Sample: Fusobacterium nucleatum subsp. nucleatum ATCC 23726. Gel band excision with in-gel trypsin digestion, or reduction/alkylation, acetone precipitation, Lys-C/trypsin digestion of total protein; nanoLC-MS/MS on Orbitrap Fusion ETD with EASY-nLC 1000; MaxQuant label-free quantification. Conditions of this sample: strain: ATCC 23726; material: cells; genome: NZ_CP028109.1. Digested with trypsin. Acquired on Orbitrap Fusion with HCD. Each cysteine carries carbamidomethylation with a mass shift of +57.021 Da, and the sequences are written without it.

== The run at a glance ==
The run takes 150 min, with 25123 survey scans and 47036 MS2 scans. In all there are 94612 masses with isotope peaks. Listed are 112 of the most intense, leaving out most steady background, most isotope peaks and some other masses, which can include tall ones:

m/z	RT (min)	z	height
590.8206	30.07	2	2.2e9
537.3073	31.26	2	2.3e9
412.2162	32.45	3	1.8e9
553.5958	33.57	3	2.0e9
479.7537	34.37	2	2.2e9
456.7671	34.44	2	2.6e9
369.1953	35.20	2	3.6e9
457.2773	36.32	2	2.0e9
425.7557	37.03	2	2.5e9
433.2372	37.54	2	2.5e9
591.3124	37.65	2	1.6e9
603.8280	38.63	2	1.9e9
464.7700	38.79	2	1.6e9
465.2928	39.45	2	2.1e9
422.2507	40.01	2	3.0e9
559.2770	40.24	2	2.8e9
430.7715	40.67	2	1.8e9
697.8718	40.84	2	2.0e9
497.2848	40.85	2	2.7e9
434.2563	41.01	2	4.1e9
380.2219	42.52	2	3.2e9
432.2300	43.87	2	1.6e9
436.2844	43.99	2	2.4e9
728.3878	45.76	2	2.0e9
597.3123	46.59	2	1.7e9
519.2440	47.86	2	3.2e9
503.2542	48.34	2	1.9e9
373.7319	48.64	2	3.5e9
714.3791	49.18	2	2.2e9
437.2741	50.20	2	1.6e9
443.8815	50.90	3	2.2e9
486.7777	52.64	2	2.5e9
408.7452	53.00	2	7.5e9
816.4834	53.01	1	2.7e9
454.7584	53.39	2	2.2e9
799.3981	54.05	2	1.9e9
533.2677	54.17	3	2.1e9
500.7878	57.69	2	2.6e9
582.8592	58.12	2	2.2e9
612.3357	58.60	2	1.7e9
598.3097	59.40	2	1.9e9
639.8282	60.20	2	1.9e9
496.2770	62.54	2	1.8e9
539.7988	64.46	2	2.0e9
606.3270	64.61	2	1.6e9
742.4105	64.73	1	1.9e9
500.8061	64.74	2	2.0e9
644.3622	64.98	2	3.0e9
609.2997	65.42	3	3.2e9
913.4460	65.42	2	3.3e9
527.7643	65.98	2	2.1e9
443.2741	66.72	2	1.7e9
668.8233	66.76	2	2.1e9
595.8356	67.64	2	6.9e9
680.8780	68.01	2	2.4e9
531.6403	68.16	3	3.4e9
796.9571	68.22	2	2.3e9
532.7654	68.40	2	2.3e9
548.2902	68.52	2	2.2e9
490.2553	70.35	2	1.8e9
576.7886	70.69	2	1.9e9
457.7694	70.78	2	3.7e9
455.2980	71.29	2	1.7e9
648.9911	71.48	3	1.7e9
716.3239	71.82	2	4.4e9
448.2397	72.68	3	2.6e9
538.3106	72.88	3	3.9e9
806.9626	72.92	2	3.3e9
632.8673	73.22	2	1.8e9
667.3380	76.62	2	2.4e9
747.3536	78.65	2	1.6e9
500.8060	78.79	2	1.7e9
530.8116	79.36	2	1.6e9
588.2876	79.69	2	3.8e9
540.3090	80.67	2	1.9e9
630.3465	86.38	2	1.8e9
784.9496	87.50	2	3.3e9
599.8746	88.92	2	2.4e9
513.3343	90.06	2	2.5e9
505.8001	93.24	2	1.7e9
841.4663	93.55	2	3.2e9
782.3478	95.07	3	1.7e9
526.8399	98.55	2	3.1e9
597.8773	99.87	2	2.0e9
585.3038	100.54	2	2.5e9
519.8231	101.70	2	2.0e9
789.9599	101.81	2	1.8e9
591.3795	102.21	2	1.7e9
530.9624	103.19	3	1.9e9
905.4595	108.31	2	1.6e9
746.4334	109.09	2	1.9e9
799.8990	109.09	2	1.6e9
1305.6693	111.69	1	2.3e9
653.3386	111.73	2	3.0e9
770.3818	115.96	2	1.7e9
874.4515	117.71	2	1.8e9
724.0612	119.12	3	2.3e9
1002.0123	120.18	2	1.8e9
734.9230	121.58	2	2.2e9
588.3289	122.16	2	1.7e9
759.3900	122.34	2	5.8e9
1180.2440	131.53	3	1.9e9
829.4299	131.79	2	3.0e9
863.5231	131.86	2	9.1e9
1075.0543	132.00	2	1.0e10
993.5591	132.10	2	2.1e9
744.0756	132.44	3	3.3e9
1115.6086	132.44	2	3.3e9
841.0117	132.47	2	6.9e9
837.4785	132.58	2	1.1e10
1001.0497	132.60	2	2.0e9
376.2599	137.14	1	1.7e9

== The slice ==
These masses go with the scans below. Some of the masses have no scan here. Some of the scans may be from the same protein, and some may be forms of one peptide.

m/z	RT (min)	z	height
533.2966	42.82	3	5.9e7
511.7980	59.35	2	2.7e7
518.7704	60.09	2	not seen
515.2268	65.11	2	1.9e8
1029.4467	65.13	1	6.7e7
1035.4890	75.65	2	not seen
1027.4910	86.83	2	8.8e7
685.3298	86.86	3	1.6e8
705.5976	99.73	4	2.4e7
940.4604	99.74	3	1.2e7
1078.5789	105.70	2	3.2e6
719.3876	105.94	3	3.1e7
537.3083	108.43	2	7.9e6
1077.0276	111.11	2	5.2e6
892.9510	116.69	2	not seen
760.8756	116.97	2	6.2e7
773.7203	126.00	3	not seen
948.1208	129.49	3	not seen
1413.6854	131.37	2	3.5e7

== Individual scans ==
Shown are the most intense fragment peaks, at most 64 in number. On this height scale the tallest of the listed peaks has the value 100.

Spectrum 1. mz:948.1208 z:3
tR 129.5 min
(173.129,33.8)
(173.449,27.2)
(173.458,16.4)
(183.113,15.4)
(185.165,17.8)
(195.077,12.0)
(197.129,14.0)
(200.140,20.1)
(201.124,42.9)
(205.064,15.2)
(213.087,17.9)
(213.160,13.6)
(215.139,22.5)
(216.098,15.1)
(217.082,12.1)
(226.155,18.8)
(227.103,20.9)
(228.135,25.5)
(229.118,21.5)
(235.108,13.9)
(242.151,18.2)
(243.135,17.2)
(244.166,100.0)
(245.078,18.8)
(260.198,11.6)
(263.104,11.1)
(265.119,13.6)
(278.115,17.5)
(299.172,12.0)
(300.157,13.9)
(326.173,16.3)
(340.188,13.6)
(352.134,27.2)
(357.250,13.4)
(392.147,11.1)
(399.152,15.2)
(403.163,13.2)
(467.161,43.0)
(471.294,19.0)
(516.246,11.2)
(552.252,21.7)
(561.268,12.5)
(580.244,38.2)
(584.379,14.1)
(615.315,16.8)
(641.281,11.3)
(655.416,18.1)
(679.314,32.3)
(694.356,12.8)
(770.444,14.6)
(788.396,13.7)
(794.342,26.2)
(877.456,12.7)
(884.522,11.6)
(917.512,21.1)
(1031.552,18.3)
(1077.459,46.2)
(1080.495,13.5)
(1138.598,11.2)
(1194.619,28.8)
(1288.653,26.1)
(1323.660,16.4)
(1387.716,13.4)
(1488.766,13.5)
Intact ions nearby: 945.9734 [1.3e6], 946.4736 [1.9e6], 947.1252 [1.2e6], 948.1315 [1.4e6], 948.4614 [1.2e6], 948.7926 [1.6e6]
Marked peaks: 205.064 -> b2 | 226.155 -> y2-H2O | 244.166 -> y2 | 299.172 -> internal ALN | 300.157 -> internal DAL | 340.188 -> internal PEI | 352.134 -> b3 | 357.250 -> y3 | 399.152 -> internal DGPE | 403.163 -> b4-CH4SO | 467.161 -> b4 | 471.294 -> y4 | 516.246 -> b5-CH4SO | 552.252 -> a5 | 580.244 -> b5 | 584.379 -> y5 | 615.315 -> b6-CH4SO | 655.416 -> y6 | 679.314 -> b6 | 770.444 -> y7 | 794.342 -> b7 | 917.512 -> y8 | 1031.552 -> y9 | 1077.459 -> b10 | 1194.619 -> y10 | 1323.660 -> y11
Candidate: M[+15.9949]GFDIVDGPEIETVEYNFDALNIPK, 99%
From: Phenylalanine--tRNA ligase alpha subunit (pheS, Q8RHB4)

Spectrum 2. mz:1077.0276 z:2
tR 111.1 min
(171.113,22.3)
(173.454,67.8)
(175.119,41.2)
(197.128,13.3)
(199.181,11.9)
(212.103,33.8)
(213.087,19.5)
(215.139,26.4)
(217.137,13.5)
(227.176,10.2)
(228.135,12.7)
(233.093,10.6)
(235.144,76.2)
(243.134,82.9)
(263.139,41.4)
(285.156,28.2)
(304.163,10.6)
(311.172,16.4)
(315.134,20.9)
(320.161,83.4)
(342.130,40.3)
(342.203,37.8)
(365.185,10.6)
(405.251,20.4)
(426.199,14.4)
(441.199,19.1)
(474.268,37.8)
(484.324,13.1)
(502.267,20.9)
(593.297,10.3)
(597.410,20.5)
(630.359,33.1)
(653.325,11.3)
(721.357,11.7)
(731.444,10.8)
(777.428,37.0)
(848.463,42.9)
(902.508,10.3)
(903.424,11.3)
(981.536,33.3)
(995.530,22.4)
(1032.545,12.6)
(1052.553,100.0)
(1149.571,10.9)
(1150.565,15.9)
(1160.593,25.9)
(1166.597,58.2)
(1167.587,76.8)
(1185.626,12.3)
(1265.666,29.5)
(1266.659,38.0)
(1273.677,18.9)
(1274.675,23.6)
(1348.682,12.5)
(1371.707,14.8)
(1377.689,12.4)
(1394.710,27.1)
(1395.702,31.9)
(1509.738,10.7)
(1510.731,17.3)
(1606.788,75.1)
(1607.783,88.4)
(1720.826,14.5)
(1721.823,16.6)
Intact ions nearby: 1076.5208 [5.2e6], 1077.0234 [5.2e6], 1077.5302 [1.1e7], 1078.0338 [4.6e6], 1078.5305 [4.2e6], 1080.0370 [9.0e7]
Marked peaks: 171.113 -> internal GL | 175.119 -> y1 | 212.103 -> internal NP | 213.087 -> internal PD | 215.139 -> internal IE-CO | 228.135 -> internal LN | 235.144 -> a2 | 243.134 -> internal IE | 263.139 -> b2 | 285.156 -> internal GLN | 304.163 -> y2 | 320.161 -> b3 | 342.130 -> internal PDE | 441.199 -> internal PDEV | 474.268 -> y4 | 630.359 -> y6 | 777.428 -> y7 | 848.463 -> y8 | 995.530 -> y9 | 1052.553 -> y10 | 1149.571 -> y11-NH3 | 1166.597 -> y11 | 1265.666 -> y12 | 1266.659 -> y12 M+1 | 1377.689 -> y13-NH3 | 1394.710 -> y13 | 1395.702 -> y13 M+1 | 1509.738 -> y14 | 1510.731 -> y14 M+1 | 1606.788 -> y15 | 1607.783 -> y15 M+1 | 1720.826 -> y16 | 1721.823 -> y16 M+1
Candidate: YVGLNPDEVNGFAFGVGIER, 90%
From: Phenylalanine--tRNA ligase alpha subunit (pheS, Q8RHB4)

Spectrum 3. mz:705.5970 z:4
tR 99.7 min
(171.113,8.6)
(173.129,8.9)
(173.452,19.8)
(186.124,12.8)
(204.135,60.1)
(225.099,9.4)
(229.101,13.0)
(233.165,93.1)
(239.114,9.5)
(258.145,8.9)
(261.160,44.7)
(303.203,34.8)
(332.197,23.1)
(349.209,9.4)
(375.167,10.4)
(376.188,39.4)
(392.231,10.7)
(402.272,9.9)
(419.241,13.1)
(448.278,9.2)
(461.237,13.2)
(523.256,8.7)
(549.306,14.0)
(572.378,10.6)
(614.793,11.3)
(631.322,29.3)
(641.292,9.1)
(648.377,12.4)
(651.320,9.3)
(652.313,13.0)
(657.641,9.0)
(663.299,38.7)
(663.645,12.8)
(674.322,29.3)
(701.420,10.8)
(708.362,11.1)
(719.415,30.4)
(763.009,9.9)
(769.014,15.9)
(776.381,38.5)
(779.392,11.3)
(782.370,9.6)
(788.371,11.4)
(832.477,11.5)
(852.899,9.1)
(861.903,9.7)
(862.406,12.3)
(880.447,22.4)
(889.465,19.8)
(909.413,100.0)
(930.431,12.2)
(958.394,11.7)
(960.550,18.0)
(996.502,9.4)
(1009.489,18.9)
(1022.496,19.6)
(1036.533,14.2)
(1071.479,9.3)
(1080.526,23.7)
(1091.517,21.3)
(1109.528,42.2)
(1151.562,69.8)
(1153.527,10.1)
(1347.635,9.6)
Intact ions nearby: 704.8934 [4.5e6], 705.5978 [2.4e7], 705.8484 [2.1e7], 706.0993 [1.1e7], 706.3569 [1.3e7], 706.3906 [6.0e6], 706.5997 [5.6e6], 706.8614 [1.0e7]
Marked peaks: 171.113 -> internal GL | 186.124 -> y2-H2O | 204.135 -> y2 | 225.099 -> internal SH | 229.101 -> internal PM | 239.114 -> internal HT | 303.203 -> y3 | 402.272 -> y4 | 419.241 -> b3 | 572.378 -> y6 | 614.793 -> b10-H2O(2+) | 631.322 -> b5 | 641.292 -> internal PMFHQ | 674.322 -> b11(2+) | 701.420 -> y7 | 769.014 -> b19(3+) | 776.381 -> b6-H2O | 788.371 -> b13(2+) | 852.899 -> b14-H2O(2+) | 861.903 -> b14(2+) | 862.406 -> b14(2+) M+1 | 909.413 -> b7 | 930.431 -> b15(2+) | 1022.496 -> b8 | 1091.517 -> b9-H2O | 1109.528 -> b9 | 1347.635 -> b11
Candidate: VYRPDYDISHTPMFHQMEGLVVGK, 99%
From: Phenylalanine--tRNA ligase alpha subunit (pheS, Q8RHB4)
Likely also present: FIDFLISDEGQK, 2+, precursor 706.36. Ions: 261.160 -> b2 | 332.197 -> y3 | 376.188 -> b3 | 461.237 -> y4 | 523.256 -> b4 | 663.299 -> y6 | 889.465 -> y8 | 1036.533 -> y9 | 1080.526 -> b9 | 1151.562 -> y10

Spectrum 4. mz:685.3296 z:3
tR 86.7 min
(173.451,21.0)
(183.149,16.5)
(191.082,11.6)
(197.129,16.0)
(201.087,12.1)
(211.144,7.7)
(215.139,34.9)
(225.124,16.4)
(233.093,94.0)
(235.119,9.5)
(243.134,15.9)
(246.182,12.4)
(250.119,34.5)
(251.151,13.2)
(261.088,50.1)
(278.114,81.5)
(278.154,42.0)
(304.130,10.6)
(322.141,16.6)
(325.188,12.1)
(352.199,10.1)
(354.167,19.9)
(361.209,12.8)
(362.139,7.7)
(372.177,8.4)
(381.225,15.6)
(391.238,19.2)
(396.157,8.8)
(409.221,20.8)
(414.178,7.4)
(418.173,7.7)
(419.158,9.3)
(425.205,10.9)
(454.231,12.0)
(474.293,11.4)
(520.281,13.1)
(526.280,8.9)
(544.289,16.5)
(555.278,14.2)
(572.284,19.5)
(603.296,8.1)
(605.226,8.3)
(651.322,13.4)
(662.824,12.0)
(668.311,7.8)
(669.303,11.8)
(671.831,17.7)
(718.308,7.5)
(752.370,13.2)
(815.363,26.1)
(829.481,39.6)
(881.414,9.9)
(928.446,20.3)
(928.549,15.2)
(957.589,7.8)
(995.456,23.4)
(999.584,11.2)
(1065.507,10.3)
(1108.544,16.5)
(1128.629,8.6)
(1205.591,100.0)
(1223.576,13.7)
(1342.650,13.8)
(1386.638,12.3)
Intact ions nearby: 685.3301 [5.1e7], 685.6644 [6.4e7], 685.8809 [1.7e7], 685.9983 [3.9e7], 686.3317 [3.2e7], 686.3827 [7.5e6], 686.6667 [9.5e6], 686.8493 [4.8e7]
Marked peaks: 183.149 -> internal PI-CO | 197.129 -> internal TI-H2O | 211.144 -> internal PI | 215.139 -> internal TI | 235.119 -> internal HP | 250.119 -> a2 | 251.151 -> internal IH | 261.088 -> b2-NH3 | 278.114 -> b2 | 278.154 -> y2 | 304.130 -> internal YGT-H2O | 322.141 -> internal YGT | 325.188 -> internal PIN | 352.199 -> internal TIH | 362.139 -> internal ETM | 391.238 -> y3 | 409.221 -> internal GTIH | 454.231 -> internal PINE | 520.281 -> y4 | 555.278 -> internal PINET | 603.296 -> y10(2+) | 651.322 -> y5 | 662.824 -> y11-H2O(2+) | 671.831 -> y11(2+) | 752.370 -> y6 | 881.414 -> y7 | 995.456 -> y8 | 1108.544 -> y9 | 1205.591 -> y10 | 1342.650 -> y11 | 1386.638 -> b12-NH3
Candidate: YNYGTIHPINETMELMK, 99%
From: Phenylalanine--tRNA ligase alpha subunit (pheS, Q8RHB4)
Likely also present: ELEAVGNALIDVK, 2+, precursor 685.88. Ions: 243.134 -> b2 | 246.182 -> y2 | 361.209 -> y3 | 372.177 -> b3 | 474.293 -> y4 | 829.481 -> y8 | 928.549 -> y9 | 999.584 -> y10 | 1128.629 -> y11

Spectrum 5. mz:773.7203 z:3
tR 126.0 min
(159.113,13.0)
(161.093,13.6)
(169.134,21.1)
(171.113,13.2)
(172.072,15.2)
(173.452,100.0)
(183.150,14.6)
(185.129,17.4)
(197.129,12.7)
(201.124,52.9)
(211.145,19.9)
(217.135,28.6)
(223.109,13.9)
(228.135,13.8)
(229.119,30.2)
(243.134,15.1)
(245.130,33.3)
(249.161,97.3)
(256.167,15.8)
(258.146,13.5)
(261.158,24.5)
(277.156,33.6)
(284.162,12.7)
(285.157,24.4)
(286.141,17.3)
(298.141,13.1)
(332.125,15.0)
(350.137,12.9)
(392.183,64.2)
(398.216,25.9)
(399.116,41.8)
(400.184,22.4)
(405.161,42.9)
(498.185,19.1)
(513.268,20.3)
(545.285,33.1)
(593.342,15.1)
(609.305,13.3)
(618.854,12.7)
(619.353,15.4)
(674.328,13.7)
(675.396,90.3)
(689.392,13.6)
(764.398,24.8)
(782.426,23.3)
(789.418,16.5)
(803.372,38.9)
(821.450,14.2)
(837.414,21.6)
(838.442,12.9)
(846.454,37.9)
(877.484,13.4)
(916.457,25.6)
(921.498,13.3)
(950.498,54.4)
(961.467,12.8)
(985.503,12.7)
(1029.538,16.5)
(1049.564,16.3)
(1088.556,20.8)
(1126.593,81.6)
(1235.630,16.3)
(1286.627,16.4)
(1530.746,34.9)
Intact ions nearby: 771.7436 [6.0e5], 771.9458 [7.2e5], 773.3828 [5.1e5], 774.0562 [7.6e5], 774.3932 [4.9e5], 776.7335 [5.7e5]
Marked peaks: 249.161 -> a2 | 261.158 -> y2 | 277.156 -> b2 | 285.157 -> internal IGN | 286.141 -> internal DIG | 392.183 -> b3 | 398.216 -> y3 | 400.184 -> internal DIGN | 405.161 -> internal PFC | 545.285 -> y4 | 674.328 -> y5 | 789.418 -> b7 | 803.372 -> y6 | 916.457 -> y7 | 1029.538 -> y8 | 1126.593 -> y9 | 1286.627 -> y10 | 1530.746 -> y12
Candidate: YLDIGNLPFCPLIEEFHNK, 99%
From: Glutamate mutase epsilon subunit (glmE, Q8RHY5)

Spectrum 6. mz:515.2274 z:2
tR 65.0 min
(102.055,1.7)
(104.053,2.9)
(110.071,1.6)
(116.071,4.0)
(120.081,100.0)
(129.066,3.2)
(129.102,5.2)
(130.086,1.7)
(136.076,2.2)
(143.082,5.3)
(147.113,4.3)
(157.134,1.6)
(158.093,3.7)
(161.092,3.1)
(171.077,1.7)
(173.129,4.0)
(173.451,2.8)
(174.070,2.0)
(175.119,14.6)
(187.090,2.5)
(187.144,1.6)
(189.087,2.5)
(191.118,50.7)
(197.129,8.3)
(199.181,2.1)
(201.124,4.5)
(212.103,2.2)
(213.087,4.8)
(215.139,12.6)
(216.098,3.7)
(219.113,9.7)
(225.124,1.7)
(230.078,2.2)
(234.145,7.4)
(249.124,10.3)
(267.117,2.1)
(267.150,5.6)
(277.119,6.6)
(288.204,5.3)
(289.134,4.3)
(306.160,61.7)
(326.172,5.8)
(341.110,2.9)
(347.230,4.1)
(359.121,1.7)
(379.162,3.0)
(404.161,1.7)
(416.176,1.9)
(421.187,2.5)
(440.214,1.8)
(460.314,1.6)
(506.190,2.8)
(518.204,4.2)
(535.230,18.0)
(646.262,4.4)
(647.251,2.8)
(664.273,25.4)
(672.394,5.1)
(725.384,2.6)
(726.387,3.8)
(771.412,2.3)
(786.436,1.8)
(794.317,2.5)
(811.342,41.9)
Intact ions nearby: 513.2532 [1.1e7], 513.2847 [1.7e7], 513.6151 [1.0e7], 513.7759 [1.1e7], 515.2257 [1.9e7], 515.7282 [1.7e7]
Marked peaks: 102.055 -> E immonium | 104.053 -> M immonium | 120.081 -> F immonium | 158.093 -> y1-NH3 | 175.119 -> y1 | 191.118 -> a2 | 219.113 -> b2 | 230.078 -> internal ND | 249.124 -> internal FE-CO | 277.119 -> internal FE | 289.134 -> y2-NH3 | 306.160 -> y2 | 341.110 -> internal END-H2O | 359.121 -> internal END | 404.161 -> y3-NH3 | 421.187 -> y3 | 506.190 -> internal FEND | 518.204 -> y4-NH3 | 535.230 -> y4 | 646.262 -> y5-H2O | 647.251 -> y5-NH3 | 664.273 -> y5 | 794.317 -> y6-NH3 | 811.342 -> y6
Candidate: AFFENDMR, 99%
From: Phenylalanine--tRNA ligase alpha subunit (pheS, Q8RHB4)

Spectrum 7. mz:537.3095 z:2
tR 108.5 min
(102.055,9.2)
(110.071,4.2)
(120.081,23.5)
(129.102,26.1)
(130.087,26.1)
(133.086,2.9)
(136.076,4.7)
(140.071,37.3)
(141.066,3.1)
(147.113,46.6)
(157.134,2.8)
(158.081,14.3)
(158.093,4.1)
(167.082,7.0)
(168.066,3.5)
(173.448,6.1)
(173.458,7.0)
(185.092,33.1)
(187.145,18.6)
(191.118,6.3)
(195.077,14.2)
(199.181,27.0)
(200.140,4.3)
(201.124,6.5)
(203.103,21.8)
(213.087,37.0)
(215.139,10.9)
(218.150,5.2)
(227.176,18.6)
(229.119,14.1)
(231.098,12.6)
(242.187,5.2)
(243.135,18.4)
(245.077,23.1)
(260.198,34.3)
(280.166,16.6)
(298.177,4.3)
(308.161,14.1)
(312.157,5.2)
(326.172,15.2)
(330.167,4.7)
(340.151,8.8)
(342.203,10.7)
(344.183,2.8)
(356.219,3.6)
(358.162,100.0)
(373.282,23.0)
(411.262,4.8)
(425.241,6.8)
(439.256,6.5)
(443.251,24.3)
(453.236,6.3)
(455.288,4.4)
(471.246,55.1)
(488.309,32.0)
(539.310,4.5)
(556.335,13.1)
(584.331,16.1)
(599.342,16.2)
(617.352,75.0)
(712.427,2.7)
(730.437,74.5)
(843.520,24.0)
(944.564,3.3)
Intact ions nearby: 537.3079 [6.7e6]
Marked peaks: 102.055 -> a1 | 129.102 -> y1-H2O | 130.087 -> y1-NH3 | 147.113 -> y1 | 187.145 -> internal TL-CO | 199.181 -> internal LL-CO | 201.124 -> internal DL-CO | 203.103 -> a2 | 213.087 -> b2-H2O | 215.139 -> internal TL | 227.176 -> internal LL | 229.119 -> internal DL | 231.098 -> b2 | 242.187 -> y2-H2O | 243.135 -> internal LE | 245.077 -> internal ED | 260.198 -> y2 | 326.172 -> b3-H2O | 340.151 -> internal LED-H2O | 342.203 -> internal DLI | 344.183 -> b3 | 356.219 -> internal LLE | 358.162 -> internal LED | 373.282 -> y3 | 439.256 -> b4-H2O | 471.246 -> internal LLED | 488.309 -> y4 | 599.342 -> y5-H2O | 617.352 -> y5 | 712.427 -> y6-H2O | 730.437 -> y6 | 843.520 -> y7 | 944.564 -> y8
Candidate: ETLLEDLIK, 99%
From: Glutamate mutase epsilon subunit (glmE, Q8RHY5)

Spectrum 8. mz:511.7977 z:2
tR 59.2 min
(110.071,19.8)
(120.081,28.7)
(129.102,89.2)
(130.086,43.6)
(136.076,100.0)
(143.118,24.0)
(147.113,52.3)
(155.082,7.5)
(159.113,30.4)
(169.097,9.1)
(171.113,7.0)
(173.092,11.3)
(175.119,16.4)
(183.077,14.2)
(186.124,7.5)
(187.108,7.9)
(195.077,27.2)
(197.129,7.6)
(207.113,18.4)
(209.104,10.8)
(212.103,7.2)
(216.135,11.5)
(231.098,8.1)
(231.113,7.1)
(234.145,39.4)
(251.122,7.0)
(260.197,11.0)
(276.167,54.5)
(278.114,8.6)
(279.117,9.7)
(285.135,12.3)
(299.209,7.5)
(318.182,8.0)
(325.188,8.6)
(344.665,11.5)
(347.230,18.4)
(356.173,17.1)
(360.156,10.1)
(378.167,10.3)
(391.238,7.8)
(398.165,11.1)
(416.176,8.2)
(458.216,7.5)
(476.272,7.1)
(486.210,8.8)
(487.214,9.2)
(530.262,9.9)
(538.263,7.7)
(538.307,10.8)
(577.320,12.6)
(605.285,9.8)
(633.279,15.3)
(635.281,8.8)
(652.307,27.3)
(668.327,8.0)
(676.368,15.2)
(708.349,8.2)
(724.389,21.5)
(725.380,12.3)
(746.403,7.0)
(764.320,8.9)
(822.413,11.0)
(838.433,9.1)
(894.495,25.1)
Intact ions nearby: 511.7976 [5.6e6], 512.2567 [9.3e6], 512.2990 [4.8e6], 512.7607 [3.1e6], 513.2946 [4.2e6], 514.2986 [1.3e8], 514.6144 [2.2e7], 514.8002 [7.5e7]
Marked peaks: 120.081 -> F immonium | 129.102 -> y1-H2O | 130.086 -> y1-NH3 | 147.113 -> y1 | 169.097 -> b2-NH3 | 186.124 -> b2 | 216.135 -> y2-H2O | 234.145 -> y2 | 299.209 -> b3 | 318.182 -> internal GIF | 347.230 -> y3 | 360.156 -> internal FTE-H2O | 378.167 -> internal FTE | 476.272 -> y4 | 577.320 -> y5 | 676.368 -> b6 | 724.389 -> y6 | 894.495 -> y8
Candidate: KGIFTELSK, 99%
From: Phenylalanine--tRNA ligase alpha subunit (pheS, Q8RHB4)
Likely also present: GGYAHFMIK, 2+, precursor 512.26. Ions: 260.197 -> y2 | 278.114 -> b3 | 391.238 -> y3 | 486.210 -> b5 | 538.307 -> y4 | 633.279 -> b6 | 746.403 -> y6 | 764.320 -> b7

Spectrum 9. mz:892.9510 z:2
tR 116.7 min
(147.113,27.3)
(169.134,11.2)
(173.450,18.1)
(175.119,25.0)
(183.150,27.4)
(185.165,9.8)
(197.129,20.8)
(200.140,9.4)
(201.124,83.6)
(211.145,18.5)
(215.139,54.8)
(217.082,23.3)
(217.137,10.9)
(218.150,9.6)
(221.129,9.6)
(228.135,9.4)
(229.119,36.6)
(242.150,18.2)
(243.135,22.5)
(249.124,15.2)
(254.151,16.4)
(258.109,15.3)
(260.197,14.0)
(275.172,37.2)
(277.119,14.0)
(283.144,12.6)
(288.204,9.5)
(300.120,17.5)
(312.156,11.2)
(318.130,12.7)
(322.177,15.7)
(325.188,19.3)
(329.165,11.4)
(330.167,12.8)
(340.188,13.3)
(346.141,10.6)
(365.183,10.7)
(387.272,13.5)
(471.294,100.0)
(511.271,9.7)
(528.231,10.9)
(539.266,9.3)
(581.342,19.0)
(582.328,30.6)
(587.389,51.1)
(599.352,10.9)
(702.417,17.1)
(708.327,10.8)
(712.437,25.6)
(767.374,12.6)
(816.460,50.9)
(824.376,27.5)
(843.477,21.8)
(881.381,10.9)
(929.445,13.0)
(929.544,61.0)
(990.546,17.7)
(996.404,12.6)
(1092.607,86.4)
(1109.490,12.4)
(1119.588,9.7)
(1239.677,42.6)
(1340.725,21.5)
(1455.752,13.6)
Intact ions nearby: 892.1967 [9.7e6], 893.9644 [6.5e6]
Marked peaks: 175.119 -> y1 | 201.124 -> a2 | 229.119 -> b2 | 288.204 -> y2 | 300.120 -> internal TDT-H2O | 312.156 -> b3-H2O | 318.130 -> internal TDT | 330.167 -> b3 | 387.272 -> y3 | 528.231 -> b5-H2O | 587.389 -> y5 | 702.417 -> y6 | 816.460 -> y7 | 929.544 -> y8 | 1092.607 -> y9 | 1239.677 -> y10 | 1340.725 -> y11 | 1455.752 -> y12
Candidate: DLTDTFYLNDSIVLR, 90%
From: Phenylalanine--tRNA ligase alpha subunit (pheS, Q8RHB4)

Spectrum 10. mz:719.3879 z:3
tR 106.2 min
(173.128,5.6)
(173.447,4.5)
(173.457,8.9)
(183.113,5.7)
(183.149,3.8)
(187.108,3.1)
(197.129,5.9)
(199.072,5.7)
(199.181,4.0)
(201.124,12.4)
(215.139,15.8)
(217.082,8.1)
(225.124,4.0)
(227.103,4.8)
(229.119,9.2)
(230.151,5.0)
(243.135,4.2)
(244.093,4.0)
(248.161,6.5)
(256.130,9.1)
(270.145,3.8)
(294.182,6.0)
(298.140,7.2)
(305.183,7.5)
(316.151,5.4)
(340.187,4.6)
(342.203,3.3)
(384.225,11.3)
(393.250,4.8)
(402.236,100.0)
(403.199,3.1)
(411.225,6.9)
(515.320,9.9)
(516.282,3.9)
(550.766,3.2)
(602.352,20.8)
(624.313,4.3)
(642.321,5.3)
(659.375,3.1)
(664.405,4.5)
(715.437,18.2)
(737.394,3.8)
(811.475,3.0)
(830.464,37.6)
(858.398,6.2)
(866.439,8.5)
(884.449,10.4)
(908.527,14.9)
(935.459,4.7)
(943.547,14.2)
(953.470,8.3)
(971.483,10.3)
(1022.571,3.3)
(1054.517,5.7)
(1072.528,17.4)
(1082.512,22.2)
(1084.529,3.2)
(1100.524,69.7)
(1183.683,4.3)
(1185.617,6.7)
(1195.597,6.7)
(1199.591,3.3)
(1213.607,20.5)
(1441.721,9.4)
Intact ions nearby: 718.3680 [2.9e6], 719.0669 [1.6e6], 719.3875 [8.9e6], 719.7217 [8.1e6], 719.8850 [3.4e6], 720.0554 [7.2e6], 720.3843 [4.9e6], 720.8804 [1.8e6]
Marked peaks: 173.128 -> internal IS-CO | 183.113 -> internal IS-H2O | 199.072 -> internal ES-H2O | 201.124 -> internal IS | 215.139 -> a2 | 217.082 -> internal ES | 225.124 -> b2-H2O | 229.119 -> internal ID | 230.151 -> y2-H2O | 243.135 -> b2 | 244.093 -> internal NE | 248.161 -> y2 | 256.130 -> internal PGT | 298.140 -> internal DIS-H2O | 305.183 -> y3 | 316.151 -> internal DIS | 342.203 -> internal IID | 384.225 -> y4-H2O | 402.236 -> y4 | 515.320 -> y5 | 550.766 -> b9(2+) | 602.352 -> y6 | 624.313 -> b5-H2O | 642.321 -> b5 | 715.437 -> y7 | 737.394 -> b6-H2O | 830.464 -> y8 | 866.439 -> b7-H2O | 884.449 -> b7 | 943.547 -> y9 | 953.470 -> b8-H2O | 971.483 -> b8 | 1072.528 -> a9 | 1082.512 -> b9-H2O | 1100.524 -> b9 | 1185.617 -> a10 | 1195.597 -> b10-H2O | 1213.607 -> b10 | 1441.721 -> b12
Candidate: ELNERLESEIIDISLPGTK, 99%
From: Phenylalanine--tRNA ligase alpha subunit (pheS, Q8RHB4)

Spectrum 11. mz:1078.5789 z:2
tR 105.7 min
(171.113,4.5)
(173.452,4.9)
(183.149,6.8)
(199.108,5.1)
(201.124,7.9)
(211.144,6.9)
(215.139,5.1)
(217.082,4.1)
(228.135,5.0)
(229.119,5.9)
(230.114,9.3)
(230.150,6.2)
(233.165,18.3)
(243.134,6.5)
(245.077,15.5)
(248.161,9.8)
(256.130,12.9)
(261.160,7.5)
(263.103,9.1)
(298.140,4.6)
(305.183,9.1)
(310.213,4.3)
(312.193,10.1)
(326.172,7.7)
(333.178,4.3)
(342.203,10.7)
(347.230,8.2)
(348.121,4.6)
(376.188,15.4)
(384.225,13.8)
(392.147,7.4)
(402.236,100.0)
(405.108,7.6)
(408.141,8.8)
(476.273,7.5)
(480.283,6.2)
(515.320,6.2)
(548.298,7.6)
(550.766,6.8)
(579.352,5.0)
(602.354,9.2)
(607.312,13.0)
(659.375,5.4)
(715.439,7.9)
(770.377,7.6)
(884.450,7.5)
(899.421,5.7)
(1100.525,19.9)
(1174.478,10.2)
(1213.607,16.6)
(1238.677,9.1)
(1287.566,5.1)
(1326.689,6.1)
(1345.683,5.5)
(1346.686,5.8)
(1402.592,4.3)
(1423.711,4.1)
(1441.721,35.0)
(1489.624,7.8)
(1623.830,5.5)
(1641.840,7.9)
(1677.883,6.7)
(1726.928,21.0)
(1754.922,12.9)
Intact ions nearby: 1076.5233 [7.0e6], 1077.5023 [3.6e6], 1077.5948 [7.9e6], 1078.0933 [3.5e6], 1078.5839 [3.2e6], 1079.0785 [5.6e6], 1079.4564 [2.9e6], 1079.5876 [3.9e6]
The same neutral mass as scan 10, in a different charge state and at about the same time. The peaks in common include scan 10's b10, b12, y2, y3, y4, y5, y6 and y7.
Marked peaks: 183.149 -> internal LP-CO | 201.124 -> internal IS | 211.144 -> internal LP | 215.139 -> a2 | 217.082 -> internal ES | 228.135 -> internal LN | 229.119 -> internal ID | 230.150 -> y2-H2O | 243.134 -> b2 | 248.161 -> y2 | 256.130 -> internal PGT | 305.183 -> y3 | 342.203 -> internal IID | 384.225 -> y4-H2O | 402.236 -> y4 | 515.320 -> y5 | 550.766 -> b9(2+) | 602.354 -> y6 | 607.312 -> b10(2+) | 715.439 -> y7 | 884.450 -> b7 | 1100.525 -> b9 | 1213.607 -> b10 | 1326.689 -> b11 | 1423.711 -> b12-H2O | 1441.721 -> b12 | 1623.830 -> b14-H2O | 1641.840 -> b14 | 1726.928 -> a15 | 1754.922 -> b15
Candidate: ELNERLESEIIDISLPGTK, 99%
From: Phenylalanine--tRNA ligase alpha subunit (pheS, Q8RHB4)

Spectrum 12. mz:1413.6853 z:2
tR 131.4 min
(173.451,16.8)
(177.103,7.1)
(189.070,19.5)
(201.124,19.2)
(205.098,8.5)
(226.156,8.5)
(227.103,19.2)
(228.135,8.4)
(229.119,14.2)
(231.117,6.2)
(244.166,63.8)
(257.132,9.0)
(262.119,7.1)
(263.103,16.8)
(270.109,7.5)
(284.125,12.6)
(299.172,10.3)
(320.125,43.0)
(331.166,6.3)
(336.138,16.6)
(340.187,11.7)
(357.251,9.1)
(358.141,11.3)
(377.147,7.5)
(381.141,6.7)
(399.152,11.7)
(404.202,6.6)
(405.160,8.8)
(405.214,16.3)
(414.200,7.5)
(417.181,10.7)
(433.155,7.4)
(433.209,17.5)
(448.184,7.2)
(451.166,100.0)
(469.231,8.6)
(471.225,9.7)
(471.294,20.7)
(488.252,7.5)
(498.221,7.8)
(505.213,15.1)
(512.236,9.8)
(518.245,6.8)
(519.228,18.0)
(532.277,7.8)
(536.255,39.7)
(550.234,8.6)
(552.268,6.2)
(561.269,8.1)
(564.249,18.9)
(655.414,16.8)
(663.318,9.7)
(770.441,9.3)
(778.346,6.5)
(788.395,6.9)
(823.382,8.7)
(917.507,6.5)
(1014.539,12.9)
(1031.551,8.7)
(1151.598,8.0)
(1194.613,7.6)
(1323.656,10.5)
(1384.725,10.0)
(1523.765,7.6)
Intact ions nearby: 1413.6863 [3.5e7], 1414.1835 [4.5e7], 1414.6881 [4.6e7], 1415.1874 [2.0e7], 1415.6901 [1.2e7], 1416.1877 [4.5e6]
Compared with scan 1, the neutral mass is about 15.98 Da lighter. Recurring here: that scan's y3, y4, y6, y7, y8, y9, y10 and y11. Moved by the same mass: scan 1's b4 to 451.166, b5 to 564.249, b6 to 663.318, b7 to 778.346.
Marked peaks: 189.070 -> b2 | 226.156 -> y2-H2O | 244.166 -> y2 | 270.109 -> internal DGP | 284.125 -> internal GPE | 299.172 -> internal ALN | 320.125 -> internal GFD | 336.138 -> b3 | 340.187 -> internal PEI | 357.251 -> y3 | 377.147 -> internal NFD | 399.152 -> internal DGPE | 414.200 -> internal DALN | 433.155 -> b4-H2O | 433.209 -> internal GFDI | 448.184 -> internal NFDA | 451.166 -> b4 | 469.231 -> internal PEIE | 471.294 -> y4 | 536.255 -> a5 | 564.249 -> b5 | 655.414 -> y6 | 663.318 -> b6 | 770.441 -> y7 | 778.346 -> b7 | 917.507 -> y8 | 1031.551 -> y9 | 1194.613 -> y10 | 1323.656 -> y11 | 1523.765 -> y13
Candidate: MGFDIVDGPEIETVEYNFDALNIPK, 99%
From: Phenylalanine--tRNA ligase alpha subunit (pheS, Q8RHB4)

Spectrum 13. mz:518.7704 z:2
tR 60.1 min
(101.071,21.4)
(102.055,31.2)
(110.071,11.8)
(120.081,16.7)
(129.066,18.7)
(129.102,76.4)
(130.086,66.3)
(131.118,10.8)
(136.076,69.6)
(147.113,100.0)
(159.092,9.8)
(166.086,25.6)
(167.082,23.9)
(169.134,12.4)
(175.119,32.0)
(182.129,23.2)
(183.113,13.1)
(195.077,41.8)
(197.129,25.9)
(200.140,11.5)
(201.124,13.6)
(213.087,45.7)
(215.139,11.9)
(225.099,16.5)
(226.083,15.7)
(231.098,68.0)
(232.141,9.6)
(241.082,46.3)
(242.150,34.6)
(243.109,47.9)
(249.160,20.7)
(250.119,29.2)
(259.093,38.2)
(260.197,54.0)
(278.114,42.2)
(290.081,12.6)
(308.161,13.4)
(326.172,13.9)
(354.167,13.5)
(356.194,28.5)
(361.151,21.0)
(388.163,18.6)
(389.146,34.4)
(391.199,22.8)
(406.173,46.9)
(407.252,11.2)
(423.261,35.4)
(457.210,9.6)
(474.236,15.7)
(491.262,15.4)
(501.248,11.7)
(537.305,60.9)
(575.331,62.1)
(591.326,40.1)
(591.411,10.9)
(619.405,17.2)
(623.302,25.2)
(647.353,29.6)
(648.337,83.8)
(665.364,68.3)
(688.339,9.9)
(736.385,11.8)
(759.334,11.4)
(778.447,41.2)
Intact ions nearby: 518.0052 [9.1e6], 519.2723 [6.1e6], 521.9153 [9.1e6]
Marked peaks: 101.071 -> Q immonium | 102.055 -> a1 | 129.102 -> y1-H2O | 130.086 -> y1-NH3 | 136.076 -> Y immonium | 147.113 -> y1 | 231.098 -> a2 | 241.082 -> b2-H2O | 242.150 -> internal IQ | 243.109 -> internal QN | 250.119 -> internal NY-CO | 259.093 -> b2 | 260.197 -> y2 | 278.114 -> internal NY | 354.167 -> b3-H2O | 356.194 -> internal IQN | 391.199 -> internal NYI | 406.173 -> internal QNY | 423.261 -> y3 | 537.305 -> y4 | 648.337 -> y5-NH3 | 665.364 -> y5 | 759.334 -> b6-H2O | 778.447 -> y6
Candidate: EEIQNYIK, 99%
From: a variant or close relative of Phenylalanine--tRNA ligase alpha subunit (pheS, Q8RHB4)

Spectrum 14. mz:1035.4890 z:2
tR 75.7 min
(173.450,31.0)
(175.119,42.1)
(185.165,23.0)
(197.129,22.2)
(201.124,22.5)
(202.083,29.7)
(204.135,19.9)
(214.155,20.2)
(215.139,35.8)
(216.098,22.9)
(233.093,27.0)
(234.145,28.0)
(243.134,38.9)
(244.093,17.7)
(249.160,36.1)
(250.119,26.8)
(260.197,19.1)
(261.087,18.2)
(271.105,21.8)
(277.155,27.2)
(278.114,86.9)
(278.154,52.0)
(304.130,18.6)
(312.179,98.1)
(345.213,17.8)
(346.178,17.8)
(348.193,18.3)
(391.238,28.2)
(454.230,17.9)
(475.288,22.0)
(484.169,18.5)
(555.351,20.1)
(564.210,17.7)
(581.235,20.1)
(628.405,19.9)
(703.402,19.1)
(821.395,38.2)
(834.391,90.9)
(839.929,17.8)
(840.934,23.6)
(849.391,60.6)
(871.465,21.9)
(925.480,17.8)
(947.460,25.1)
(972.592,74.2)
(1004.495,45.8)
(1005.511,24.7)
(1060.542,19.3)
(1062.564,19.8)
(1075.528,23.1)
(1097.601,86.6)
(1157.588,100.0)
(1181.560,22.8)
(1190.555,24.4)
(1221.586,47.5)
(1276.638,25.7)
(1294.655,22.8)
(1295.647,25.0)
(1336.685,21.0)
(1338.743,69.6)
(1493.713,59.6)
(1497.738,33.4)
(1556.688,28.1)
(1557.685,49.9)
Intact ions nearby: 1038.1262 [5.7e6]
Against scan 4, the neutral mass is about 16.00 Da heavier. Recurring here: scan 4's b2, y2 and y3. Shifted by that mass: that scan's y10 to 1221.586.
Marked peaks: 250.119 -> a2 | 261.087 -> b2-NH3 | 278.114 -> b2 | 278.154 -> y2 | 391.238 -> y3 | 581.235 -> b5-H2O | 821.395 -> a7 | 849.391 -> b7 | 1060.542 -> y9-CH4SO | 1157.588 -> y10-CH4SO | 1221.586 -> y10 | 1294.655 -> y11-CH4SO
Candidate: YNYGTIHPINETM[+15.9949]ELMK, 90%
From: Phenylalanine--tRNA ligase alpha subunit (pheS, Q8RHB4)

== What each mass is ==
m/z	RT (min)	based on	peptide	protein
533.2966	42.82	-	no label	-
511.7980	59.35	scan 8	KGIFTELSK	pheS
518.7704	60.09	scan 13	EEIQNYIK	a variant or close relative of pheS
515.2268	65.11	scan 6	AFFENDMR	pheS
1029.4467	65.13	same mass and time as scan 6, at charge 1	AFFENDMR	pheS
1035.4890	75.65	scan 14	YNYGTIHPINETM[+15.9949]ELMK	pheS
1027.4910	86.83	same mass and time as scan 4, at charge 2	YNYGTIHPINETMELMK	pheS
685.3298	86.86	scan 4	YNYGTIHPINETMELMK	pheS
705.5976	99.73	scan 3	VYRPDYDISHTPMFHQMEGLVVGK	pheS
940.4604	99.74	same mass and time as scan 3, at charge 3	VYRPDYDISHTPMFHQMEGLVVGK	pheS
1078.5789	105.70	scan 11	ELNERLESEIIDISLPGTK	pheS
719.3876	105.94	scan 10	ELNERLESEIIDISLPGTK	pheS
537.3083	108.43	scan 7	ETLLEDLIK	glmE
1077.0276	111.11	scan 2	YVGLNPDEVNGFAFGVGIER	pheS
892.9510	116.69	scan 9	DLTDTFYLNDSIVLR	pheS
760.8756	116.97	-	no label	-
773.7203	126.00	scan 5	YLDIGNLPFCPLIEEFHNK	glmE
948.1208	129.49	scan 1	M[+15.9949]GFDIVDGPEIETVEYNFDALNIPK	pheS
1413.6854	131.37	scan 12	MGFDIVDGPEIETVEYNFDALNIPK	pheS

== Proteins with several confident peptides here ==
- Scans 1, 2, 3, 4, 6, 8, 9, 10, 11, 12, 13 and 14: 9 peptides of Phenylalanine--tRNA ligase alpha subunit (pheS, Q8RHB4) or of its close relatives.
- Scans 5 and 7: 2 peptides of Glutamate mutase epsilon subunit (glmE, Q8RHY5). These scans cover residues 69-77 and 430-448 of its 485 residues.